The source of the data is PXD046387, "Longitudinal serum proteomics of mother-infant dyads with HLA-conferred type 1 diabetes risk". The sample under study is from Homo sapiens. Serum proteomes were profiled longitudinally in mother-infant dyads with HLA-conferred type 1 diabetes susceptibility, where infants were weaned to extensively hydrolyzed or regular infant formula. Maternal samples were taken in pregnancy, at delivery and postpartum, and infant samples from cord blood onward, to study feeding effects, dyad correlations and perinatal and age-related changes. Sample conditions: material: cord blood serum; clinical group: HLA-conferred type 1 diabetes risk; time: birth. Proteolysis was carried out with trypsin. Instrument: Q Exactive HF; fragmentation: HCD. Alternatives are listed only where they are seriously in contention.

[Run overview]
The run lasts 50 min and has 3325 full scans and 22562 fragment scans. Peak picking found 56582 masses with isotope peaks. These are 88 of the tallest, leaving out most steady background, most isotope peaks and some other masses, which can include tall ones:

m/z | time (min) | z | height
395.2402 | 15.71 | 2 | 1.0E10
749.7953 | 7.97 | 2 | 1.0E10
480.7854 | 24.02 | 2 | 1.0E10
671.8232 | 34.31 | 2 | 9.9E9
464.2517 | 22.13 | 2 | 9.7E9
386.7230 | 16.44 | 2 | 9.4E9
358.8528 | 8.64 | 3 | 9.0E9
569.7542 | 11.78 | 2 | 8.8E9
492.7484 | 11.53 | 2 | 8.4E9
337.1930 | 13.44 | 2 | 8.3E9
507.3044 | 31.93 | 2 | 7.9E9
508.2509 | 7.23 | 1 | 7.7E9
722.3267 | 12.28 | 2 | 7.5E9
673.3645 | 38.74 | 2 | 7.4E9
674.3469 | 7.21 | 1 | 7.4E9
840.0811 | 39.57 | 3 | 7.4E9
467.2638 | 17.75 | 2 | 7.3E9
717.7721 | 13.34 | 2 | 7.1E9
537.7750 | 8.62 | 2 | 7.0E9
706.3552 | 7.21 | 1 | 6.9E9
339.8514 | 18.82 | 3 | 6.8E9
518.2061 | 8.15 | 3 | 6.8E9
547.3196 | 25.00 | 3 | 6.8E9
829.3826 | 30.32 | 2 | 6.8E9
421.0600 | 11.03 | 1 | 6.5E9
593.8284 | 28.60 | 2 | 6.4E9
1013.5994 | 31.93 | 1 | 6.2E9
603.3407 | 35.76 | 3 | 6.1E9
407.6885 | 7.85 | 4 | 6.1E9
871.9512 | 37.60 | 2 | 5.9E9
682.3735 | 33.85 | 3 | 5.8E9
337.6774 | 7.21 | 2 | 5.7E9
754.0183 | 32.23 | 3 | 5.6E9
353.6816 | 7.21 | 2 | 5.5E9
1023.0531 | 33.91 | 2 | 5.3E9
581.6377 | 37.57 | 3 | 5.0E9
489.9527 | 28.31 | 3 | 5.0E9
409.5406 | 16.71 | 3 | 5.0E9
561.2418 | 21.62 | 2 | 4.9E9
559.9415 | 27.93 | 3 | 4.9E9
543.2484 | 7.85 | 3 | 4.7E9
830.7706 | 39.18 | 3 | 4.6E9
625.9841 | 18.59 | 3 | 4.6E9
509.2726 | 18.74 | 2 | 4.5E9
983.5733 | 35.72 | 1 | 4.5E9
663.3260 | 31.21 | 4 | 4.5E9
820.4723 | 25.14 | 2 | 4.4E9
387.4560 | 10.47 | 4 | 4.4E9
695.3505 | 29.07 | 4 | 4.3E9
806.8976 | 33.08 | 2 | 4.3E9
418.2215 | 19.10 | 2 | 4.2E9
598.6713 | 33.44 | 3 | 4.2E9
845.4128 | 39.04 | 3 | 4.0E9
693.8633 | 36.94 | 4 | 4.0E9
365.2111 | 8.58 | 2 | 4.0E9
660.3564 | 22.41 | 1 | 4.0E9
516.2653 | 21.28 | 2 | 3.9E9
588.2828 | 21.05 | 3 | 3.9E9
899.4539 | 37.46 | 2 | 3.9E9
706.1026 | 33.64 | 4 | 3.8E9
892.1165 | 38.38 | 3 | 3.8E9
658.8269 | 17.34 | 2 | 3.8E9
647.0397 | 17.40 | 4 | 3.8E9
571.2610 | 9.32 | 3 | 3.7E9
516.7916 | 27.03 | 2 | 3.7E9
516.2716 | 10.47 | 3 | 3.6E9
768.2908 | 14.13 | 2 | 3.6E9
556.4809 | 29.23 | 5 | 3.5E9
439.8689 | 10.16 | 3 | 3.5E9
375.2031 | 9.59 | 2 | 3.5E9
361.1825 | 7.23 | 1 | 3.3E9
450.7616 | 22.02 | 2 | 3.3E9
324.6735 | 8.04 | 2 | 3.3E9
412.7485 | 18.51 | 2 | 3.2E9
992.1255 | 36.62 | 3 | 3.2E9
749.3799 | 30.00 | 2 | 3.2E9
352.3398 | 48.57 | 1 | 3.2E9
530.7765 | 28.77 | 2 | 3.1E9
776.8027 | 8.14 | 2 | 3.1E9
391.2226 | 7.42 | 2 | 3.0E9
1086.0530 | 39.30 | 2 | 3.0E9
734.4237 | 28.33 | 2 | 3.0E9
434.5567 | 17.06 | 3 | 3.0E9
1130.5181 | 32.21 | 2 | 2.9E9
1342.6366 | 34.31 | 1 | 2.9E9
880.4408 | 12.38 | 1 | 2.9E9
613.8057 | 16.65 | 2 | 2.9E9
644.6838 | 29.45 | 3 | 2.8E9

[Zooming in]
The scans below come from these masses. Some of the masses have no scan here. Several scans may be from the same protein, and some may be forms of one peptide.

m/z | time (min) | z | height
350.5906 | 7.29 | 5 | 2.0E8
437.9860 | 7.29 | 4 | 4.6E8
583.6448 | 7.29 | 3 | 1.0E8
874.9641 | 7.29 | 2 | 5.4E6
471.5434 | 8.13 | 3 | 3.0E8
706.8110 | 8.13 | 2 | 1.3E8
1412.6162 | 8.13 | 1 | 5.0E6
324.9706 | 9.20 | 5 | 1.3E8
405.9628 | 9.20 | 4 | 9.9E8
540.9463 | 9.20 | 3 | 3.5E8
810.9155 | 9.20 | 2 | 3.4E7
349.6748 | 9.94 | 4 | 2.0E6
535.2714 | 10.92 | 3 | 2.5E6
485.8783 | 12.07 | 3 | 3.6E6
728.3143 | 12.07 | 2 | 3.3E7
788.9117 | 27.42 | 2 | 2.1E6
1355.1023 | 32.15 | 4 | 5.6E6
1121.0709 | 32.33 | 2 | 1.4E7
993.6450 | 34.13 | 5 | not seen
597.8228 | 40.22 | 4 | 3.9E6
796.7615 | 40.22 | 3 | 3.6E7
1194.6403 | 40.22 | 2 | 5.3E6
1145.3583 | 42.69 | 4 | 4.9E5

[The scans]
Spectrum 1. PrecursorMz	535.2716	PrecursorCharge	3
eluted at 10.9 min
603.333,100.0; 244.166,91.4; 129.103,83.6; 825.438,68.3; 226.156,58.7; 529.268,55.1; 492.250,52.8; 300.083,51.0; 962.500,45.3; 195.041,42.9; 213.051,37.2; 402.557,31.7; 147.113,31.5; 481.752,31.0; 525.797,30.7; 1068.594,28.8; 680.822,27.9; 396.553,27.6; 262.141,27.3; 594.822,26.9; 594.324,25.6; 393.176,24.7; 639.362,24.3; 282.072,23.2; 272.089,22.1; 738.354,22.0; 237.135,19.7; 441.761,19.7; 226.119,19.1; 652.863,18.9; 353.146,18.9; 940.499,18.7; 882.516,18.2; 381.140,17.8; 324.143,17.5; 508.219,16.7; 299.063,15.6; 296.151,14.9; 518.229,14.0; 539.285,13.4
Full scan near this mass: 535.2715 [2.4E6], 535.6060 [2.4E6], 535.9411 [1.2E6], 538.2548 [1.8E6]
Best hit: DN(-nh3)SVHWERPQKPK (75%); else another sequence or form (25%)
Explained peaks:
- y1-H2O, 129.10
- y1, 147.11
- b2-H2O, 195.04
- b2, 213.05
- int PQ, 226.12
- y2-H2O, 226.16
- int VH, 237.14
- y2, 244.17
- a3, 272.09
- b3-H2O, 282.07
- int HW-CO, 296.15
- b3, 300.08
- int HW, 324.14
- b4-H2O, 381.14
- y7^2, 441.76
- y8-H2O^2, 525.80
- prec-H2O^3, 529.27
- y9-H2O^2, 594.32
- y9-NH3^2, 594.82
- y9^2, 603.33
- y10^2, 652.86
- b11^2, 680.82
- y7, 882.52
- y8, 1068.59

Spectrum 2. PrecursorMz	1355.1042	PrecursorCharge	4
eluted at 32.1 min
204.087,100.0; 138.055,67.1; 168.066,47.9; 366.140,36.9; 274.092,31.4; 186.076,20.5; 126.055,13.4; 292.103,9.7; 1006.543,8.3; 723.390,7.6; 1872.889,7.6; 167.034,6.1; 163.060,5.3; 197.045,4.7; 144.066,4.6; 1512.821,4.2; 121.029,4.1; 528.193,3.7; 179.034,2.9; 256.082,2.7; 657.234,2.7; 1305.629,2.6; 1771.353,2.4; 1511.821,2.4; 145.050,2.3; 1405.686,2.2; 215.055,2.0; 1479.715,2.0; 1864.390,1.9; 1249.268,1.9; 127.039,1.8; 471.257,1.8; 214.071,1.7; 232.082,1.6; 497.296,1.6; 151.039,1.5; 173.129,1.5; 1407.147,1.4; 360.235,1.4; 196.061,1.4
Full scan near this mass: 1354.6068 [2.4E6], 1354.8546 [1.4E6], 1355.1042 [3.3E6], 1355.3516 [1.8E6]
Best hit: SLGNVNFTVSAEALESQELC(cam)GTEVPSVPEHGRK with an N-glycan of about 1874 Da, composition not settled, taking the precursor as the M+2 isotope peak (90%)
Explained peaks:
- oxonium HexNAc fragment, 138.06
- oxonium HexNAc fragment, 144.07
- oxonium HexNAc-2H2O, 168.07
- a2, 173.13
- oxonium HexNAc-H2O, 186.08
- oxonium HexNAc, 204.09
- y3, 360.24
- oxonium HexHexNAc, 366.14
- b5, 471.26
- y4, 497.30
- oxonium Hex2HexNAc, 528.19
- y6, 723.39
- y9, 1006.54
- y24^2, 1305.63
- y26^2, 1405.69
- Y0^2, 1771.35
- Y1^2, 1872.89

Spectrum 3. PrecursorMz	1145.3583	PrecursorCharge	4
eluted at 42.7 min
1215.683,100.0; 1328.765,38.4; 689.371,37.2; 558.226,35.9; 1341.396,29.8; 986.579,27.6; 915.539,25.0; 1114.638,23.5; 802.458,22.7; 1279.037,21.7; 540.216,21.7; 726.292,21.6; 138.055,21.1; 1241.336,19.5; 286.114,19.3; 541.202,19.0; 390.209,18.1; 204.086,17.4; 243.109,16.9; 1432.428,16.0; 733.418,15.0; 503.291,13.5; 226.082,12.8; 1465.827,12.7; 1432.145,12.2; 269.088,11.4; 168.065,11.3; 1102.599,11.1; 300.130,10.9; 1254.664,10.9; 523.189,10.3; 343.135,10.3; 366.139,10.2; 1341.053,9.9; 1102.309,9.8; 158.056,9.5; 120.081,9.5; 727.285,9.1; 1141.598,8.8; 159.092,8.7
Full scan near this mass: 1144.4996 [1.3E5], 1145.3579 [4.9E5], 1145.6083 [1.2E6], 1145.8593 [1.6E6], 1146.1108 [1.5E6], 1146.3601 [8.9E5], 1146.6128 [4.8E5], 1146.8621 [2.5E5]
Best hit: (carb)-NQGNTWLTAFVLKTFAQARAYIFIDEAHITQALIWLSQR (40%); else another sequence or form (60%)
Explained peaks:
- imm F, 120.08
- b1, 158.06
- imm W, 159.09
- b2-NH3, 269.09
- b2, 286.11
- int QGN, 300.13
- b3, 343.14
- y3, 390.21
- y4, 503.29
- b5-H2O, 540.22
- b5-NH3, 541.20
- b5, 558.23
- y5, 689.37
- b6-H2O, 726.29
- b6-NH3, 727.29
- y12^2, 733.42
- y6, 802.46
- y7, 915.54
- y8, 986.58
- y9, 1114.64
- y10, 1215.68
- y32^3, 1241.34
- y33^3, 1279.04
- y11, 1328.77
- y34^3, 1341.05
- y34^3 isotope, 1341.40
- y12, 1465.83

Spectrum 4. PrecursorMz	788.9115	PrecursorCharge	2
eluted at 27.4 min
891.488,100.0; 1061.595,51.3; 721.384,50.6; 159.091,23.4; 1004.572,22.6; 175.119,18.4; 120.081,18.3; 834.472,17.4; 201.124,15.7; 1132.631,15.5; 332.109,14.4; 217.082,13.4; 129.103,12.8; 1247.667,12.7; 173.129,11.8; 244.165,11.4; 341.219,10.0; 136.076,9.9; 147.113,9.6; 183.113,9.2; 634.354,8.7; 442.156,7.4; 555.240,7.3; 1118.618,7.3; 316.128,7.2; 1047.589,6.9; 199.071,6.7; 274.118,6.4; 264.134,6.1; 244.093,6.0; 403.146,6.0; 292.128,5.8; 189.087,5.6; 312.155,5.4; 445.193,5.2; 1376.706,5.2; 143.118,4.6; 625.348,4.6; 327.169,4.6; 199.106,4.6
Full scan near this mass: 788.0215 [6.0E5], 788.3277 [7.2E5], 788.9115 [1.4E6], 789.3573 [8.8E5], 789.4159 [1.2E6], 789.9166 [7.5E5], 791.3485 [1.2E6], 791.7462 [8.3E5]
Best hit: LSEDAGLGISSTASLR (99%)
Explained peaks:
- a2, 173.13
- y1, 175.12
- b2-H2O, 183.11
- int ST, 189.09
- int SE-H2O, 199.07
- b2, 201.12
- int SE, 217.08
- int DAG, 244.09
- b3-H2O, 312.16
- int SED, 332.11
- int GLGI, 341.22
- int SEDA, 403.15
- b4, 445.19
- b6-H2O, 555.24
- y6, 634.35
- y7, 721.38
- y8, 834.47
- y9, 891.49
- y10, 1004.57
- y11, 1061.60
- y12, 1132.63
- y13, 1247.67
- y14, 1376.71

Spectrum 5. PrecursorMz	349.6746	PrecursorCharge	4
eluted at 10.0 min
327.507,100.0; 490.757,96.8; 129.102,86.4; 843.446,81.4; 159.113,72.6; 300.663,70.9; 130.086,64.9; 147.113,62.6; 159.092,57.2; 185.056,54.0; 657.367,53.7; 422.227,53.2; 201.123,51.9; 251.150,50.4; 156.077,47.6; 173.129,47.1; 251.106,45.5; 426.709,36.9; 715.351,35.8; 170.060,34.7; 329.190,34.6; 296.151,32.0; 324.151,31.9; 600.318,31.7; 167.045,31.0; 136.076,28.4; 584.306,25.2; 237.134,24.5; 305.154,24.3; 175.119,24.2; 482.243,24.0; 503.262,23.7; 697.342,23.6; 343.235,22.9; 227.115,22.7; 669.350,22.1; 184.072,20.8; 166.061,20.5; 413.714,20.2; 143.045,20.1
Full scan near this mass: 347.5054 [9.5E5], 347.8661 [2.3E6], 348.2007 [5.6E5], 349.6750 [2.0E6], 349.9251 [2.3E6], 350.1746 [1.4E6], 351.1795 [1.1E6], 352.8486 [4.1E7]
Best hit: DNSVHWERPQK (85%); else another sequence or form (15%)
Explained peaks:
- y1-H2O, 129.10
- y1-NH3, 130.09
- y1, 147.11
- imm W, 159.09
- y7^3, 327.51
- y5^2, 329.19
- y6-NH3^2, 413.71
- y6^2, 422.23
- y7-NH3^2, 482.24
- y7^2, 490.76
- y5, 657.37
- y6, 843.45

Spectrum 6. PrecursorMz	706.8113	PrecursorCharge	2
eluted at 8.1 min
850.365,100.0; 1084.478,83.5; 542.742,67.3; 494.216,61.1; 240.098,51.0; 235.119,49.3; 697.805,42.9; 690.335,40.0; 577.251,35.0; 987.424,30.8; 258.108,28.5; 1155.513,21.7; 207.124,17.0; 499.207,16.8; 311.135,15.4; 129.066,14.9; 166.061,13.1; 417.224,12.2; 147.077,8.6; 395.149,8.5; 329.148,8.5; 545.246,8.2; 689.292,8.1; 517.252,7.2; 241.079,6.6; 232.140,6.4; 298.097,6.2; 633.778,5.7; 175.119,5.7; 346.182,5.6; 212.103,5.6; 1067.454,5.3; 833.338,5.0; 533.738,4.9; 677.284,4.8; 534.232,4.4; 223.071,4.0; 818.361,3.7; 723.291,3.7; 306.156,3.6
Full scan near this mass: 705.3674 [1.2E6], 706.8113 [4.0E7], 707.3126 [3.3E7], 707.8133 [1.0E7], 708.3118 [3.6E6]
Best hit: EQAPHC(cam)IC(cam)ANGR (99%)
Explained peaks:
- y1, 175.12
- int PH-CO, 207.12
- y2, 232.14
- int PH, 235.12
- b2-H2O, 240.10
- b2-NH3, 241.08
- b2, 258.11
- int HC(cam), 298.10
- int APH, 306.16
- b3-H2O, 311.14
- b3, 329.15
- y3, 346.18
- int PHC(cam), 395.15
- y4, 417.22
- y8^2, 494.22
- y9^2, 542.74
- b5-H2O, 545.25
- y5, 577.25
- y11-NH3^2, 633.78
- y6, 690.34
- prec-H2O^2, 697.81
- b6, 723.29
- b7-H2O, 818.36
- y7-NH3, 833.34
- y7, 850.37
- y8, 987.42
- y9, 1084.48
- y10, 1155.51

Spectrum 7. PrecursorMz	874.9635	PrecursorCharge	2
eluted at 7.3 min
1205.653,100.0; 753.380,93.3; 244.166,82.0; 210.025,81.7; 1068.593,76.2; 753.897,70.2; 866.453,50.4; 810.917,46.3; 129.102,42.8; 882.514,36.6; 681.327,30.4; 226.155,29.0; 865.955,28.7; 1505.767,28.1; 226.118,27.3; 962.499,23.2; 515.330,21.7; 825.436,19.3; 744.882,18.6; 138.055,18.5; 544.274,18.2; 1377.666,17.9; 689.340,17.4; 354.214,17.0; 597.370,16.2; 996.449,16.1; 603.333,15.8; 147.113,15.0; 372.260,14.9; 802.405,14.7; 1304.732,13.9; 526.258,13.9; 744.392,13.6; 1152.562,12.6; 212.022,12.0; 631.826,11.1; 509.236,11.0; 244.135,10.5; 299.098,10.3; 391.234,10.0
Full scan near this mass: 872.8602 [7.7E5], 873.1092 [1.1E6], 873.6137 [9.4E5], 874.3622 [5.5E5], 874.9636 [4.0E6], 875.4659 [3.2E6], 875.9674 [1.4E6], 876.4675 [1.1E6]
Best hit: KDNSVHWERPQKPK (99%)
Explained peaks:
- y1-H2O, 129.10
- y1, 147.11
- b2-H2O, 226.12
- y2-H2O, 226.16
- y2, 244.17
- int PQK, 354.21
- y3, 372.26
- b5-H2O, 526.26
- b5, 544.27
- y5, 597.37
- y9^2, 603.33
- b6, 681.33
- b11^2, 689.34
- b12-H2O^2, 744.39
- b12-NH3^2, 744.88
- b12^2, 753.38
- y13-NH3^2, 802.41
- y13^2, 810.92
- prec-H2O^2, 865.96
- prec-NH3^2, 866.45
- y7, 882.51
- b8, 996.45
- y8, 1068.59
- b9, 1152.56
- y9, 1205.65
- y10, 1304.73
- b11, 1377.67
- b12, 1505.77

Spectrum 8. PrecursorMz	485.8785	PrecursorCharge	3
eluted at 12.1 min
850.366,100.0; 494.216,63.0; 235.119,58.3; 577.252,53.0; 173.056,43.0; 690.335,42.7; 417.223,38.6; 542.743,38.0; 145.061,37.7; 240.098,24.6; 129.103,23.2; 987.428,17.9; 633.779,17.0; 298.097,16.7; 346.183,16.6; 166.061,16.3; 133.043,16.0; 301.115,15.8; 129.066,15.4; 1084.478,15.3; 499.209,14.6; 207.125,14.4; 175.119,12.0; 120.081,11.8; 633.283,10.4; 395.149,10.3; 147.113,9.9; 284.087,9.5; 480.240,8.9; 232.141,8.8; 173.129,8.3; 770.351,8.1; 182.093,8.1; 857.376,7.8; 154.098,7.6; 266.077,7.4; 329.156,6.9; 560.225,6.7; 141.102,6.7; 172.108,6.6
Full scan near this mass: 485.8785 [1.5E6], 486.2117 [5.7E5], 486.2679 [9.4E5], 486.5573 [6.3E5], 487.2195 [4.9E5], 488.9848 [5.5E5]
Against scan 6, the neutral mass is about 43.01 Da heavier. The peaks in common include that scan's y4, y5, y6, y7, y8, y8^2, y9 and y9^2. Shifted by that mass: that scan's b2 to 301.12.
Best hit: (carb)-EQAPHC(cam)IC(cam)ANGR (90%)
Explained peaks:
- imm C(cam), 133.04
- a1, 145.06
- b1, 173.06
- y1, 175.12
- int PH-CO, 207.13
- y2, 232.14
- int PH, 235.12
- b2-NH3, 284.09
- int HC(cam), 298.10
- b2, 301.12
- y3-NH3, 329.16
- y3, 346.18
- int PHC(cam), 395.15
- y4, 417.22
- y8^2, 494.22
- y9^2, 542.74
- y5-NH3, 560.23
- y5, 577.25
- y11-NH3^2, 633.78
- y6, 690.34
- y7, 850.37
- y8, 987.43
- y9, 1084.48

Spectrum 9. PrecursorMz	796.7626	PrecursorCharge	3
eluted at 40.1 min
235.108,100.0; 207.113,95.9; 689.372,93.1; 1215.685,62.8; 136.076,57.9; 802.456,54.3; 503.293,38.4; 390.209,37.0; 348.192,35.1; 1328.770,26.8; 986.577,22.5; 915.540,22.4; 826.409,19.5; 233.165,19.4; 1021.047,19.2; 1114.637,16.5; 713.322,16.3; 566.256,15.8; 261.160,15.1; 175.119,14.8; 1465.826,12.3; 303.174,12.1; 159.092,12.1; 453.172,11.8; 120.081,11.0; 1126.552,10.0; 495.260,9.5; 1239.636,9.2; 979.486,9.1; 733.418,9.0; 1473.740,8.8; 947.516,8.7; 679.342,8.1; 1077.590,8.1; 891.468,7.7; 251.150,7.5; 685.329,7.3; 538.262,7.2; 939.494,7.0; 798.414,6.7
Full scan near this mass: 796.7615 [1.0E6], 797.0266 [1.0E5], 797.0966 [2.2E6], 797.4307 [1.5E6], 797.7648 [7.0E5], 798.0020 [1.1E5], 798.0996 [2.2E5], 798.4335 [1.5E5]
Best hit: AYIFIDEAHITQALIWLSQR (99%)
Explained peaks:
- imm F, 120.08
- imm Y, 136.08
- imm W, 159.09
- y1, 175.12
- a2, 207.11
- int IF-CO, 233.17
- b2, 235.11
- int HI, 251.15
- int IF, 261.16
- y2, 303.17
- b3, 348.19
- y3, 390.21
- int DEAH, 453.17
- b4, 495.26
- y4, 503.29
- y5, 689.37
- y12^2, 733.42
- y6, 802.46
- y7, 915.54
- y16^2, 947.52
- y8, 986.58
- y17^2, 1021.05
- y18^2, 1077.59
- y9, 1114.64
- y10, 1215.69
- y11, 1328.77
- y12, 1465.83
- b13, 1473.74

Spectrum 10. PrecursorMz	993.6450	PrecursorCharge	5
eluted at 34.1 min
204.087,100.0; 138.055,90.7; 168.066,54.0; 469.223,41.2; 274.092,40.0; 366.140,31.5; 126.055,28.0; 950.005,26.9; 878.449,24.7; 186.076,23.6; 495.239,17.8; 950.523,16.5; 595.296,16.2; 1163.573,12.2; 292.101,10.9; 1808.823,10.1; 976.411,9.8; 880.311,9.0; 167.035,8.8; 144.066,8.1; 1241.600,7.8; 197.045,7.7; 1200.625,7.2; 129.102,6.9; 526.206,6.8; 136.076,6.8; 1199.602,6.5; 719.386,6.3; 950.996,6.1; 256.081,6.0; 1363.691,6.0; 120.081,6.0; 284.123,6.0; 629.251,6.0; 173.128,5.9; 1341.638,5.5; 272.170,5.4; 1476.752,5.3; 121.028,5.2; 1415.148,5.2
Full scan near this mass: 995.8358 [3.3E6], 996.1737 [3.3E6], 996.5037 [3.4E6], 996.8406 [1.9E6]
Best hit: none found

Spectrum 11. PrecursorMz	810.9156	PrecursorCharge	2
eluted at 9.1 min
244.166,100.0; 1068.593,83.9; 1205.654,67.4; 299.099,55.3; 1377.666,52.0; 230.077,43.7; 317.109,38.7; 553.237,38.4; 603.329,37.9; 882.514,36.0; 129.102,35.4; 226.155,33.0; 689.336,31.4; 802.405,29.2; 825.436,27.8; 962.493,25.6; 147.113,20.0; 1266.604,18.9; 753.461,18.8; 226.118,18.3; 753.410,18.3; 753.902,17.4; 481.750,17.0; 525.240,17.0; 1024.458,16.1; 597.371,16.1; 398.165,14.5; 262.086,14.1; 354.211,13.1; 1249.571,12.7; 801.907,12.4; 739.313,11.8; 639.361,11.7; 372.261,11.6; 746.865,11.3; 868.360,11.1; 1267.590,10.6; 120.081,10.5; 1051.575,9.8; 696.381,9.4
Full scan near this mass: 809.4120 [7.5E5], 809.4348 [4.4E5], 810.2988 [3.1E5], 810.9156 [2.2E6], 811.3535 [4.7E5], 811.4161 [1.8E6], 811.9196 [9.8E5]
Compared with scan 7, this peptide measures about 128.10 Da lighter. The peaks in common include that scan's y1, y2, y3, y5, y7, y8, y9 and y9^2. Moved by the same mass: that scan's b6 to 553.24 (b5 here), b8 to 868.36 (b7 here), b9 to 1024.46 (b8 here), b11 to 1249.57 (b10 here), b12 to 1377.67 (b11 here).
Best hit: DNSVHWERPQKPK (99%)
Explained peaks:
- y1-H2O, 129.10
- y1, 147.11
- int PQ, 226.12
- y2-H2O, 226.16
- b2, 230.08
- y2, 244.17
- b3-H2O, 299.10
- b3, 317.11
- int PQK, 354.21
- y3, 372.26
- b4-H2O, 398.17
- a5, 525.24
- b5, 553.24
- y5, 597.37
- y9^2, 603.33
- b11^2, 689.34
- y11^2, 696.38
- b6, 739.31
- prec-H2O^2, 801.91
- prec-NH3^2, 802.41
- b7, 868.36
- y7, 882.51
- b8, 1024.46
- y8-NH3, 1051.58
- y8, 1068.59
- y9, 1205.65
- b10, 1249.57
- b11, 1377.67

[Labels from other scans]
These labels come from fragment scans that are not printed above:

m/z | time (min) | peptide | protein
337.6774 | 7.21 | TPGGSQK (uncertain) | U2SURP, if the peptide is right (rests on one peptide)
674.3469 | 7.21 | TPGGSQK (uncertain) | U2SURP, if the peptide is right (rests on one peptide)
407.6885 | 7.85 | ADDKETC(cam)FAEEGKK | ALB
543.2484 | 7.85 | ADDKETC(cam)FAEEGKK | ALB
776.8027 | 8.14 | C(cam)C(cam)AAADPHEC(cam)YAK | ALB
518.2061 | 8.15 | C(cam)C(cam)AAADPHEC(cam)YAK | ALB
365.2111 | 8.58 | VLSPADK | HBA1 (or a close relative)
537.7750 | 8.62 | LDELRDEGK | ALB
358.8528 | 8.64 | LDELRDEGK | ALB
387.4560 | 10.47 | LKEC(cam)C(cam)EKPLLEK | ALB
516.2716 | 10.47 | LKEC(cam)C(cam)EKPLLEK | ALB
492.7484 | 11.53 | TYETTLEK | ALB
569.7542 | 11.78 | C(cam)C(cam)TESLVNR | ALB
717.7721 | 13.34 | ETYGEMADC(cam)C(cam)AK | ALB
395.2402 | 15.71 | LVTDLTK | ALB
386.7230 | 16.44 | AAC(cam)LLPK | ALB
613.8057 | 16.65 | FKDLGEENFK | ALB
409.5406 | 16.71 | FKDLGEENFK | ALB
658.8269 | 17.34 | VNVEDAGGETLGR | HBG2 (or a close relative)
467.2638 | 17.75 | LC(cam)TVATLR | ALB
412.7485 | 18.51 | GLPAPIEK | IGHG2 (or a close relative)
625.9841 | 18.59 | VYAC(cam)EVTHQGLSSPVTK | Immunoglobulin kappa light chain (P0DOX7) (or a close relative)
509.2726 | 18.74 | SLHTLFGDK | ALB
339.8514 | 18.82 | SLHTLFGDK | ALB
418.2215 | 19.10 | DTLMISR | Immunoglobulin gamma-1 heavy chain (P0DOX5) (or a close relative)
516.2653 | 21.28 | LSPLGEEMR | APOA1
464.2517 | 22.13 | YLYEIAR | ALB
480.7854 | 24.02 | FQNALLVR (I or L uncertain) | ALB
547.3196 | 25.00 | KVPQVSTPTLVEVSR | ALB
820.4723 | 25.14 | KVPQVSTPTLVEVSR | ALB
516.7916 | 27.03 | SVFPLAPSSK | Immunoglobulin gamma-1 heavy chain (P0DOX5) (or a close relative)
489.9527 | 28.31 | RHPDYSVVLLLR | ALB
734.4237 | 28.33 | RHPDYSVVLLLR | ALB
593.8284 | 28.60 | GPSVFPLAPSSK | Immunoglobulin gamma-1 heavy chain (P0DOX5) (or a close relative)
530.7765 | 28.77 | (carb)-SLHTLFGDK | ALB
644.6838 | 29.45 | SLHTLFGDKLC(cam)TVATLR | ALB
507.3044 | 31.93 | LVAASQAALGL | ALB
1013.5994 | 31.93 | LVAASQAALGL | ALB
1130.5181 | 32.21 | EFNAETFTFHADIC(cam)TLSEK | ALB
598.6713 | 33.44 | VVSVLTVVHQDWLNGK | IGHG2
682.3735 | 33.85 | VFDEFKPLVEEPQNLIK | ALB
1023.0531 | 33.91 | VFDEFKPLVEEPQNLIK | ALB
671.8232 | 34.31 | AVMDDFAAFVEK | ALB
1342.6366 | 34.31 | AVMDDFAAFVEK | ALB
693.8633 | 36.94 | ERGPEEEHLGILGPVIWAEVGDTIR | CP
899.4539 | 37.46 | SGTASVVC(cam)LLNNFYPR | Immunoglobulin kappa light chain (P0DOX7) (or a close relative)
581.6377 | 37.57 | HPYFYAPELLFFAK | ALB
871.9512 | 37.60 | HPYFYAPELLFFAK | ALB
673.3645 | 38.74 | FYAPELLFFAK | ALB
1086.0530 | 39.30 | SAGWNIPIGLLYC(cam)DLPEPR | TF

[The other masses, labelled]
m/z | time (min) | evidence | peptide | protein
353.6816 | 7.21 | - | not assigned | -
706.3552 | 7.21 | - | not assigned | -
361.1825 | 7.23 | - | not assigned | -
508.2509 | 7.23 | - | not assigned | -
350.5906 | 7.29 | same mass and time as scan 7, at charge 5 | KDNSVHWERPQKPK | A2M
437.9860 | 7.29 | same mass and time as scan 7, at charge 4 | KDNSVHWERPQKPK | A2M
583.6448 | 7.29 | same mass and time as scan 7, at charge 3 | KDNSVHWERPQKPK | A2M
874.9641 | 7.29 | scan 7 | KDNSVHWERPQKPK | A2M
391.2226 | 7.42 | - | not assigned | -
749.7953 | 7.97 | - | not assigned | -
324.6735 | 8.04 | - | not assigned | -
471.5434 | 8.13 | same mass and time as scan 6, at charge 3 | EQAPHC(cam)IC(cam)ANGR | A2M
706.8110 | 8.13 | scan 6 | EQAPHC(cam)IC(cam)ANGR | A2M
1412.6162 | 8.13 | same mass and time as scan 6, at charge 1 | EQAPHC(cam)IC(cam)ANGR | A2M
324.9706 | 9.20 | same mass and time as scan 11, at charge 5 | DNSVHWERPQKPK | A2M
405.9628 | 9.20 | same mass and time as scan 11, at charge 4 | DNSVHWERPQKPK | A2M
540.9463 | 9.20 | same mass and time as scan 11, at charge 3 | DNSVHWERPQKPK | A2M
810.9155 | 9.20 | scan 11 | DNSVHWERPQKPK | A2M
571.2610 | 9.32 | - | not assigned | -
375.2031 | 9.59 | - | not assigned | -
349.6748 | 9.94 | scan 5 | DNSVHWERPQK | A2M
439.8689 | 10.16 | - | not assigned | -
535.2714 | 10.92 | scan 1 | DN(-nh3)SVHWERPQKPK (uncertain) | A2M, if the peptide is right
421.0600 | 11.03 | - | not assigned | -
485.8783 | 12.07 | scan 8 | (carb)-EQAPHC(cam)IC(cam)ANGR | A2M
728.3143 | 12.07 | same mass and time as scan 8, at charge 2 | (carb)-EQAPHC(cam)IC(cam)ANGR | A2M
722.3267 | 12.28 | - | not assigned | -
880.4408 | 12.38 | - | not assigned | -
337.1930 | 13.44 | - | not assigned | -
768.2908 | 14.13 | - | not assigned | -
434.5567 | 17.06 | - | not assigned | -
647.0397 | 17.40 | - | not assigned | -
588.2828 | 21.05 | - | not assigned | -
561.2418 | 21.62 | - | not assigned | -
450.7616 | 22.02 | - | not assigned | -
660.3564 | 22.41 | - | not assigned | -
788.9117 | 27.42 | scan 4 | LSEDAGLGISSTASLR | A2M (or a close relative)
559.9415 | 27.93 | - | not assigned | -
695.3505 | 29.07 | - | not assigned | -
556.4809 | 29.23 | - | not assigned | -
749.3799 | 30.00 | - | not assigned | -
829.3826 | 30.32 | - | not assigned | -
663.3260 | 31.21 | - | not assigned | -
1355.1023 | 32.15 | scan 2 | SLGNVNFTVSAEALESQELC(cam)GTEVPSVPEHGRK, glycosylated (about 1874 Da of glycan, composition uncertain), taking the precursor as the M+2 isotope peak | A2M
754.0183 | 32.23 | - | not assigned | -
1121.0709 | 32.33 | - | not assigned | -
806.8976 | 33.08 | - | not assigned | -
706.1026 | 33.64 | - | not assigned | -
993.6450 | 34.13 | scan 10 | not assigned | -
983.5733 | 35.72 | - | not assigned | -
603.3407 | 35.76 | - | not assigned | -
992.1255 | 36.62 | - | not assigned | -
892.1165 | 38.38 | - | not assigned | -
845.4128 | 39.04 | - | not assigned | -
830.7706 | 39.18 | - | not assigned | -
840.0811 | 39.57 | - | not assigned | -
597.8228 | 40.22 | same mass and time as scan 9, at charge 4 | AYIFIDEAHITQALIWLSQR | A2M
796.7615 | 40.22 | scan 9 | AYIFIDEAHITQALIWLSQR | A2M
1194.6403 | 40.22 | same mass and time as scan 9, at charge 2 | AYIFIDEAHITQALIWLSQR | A2M
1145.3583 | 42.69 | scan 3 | (carb)-NQGNTWLTAFVLKTFAQARAYIFIDEAHITQALIWLSQR (only a guess) | A2M, if the peptide is right
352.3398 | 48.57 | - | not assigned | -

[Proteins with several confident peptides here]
- Scans 2, 4, 5, 6, 7, 8, 9 and 11: 7 peptides of Alpha-2-macroglobulin (A2M, P01023). These scans cover residues 772-787, 842-853, 864-896, 1054-1073 and 1177-1190 of its 1474 residues. 1 of the peptides could also come from a close relative. Scans 1 and 3 may belong here too.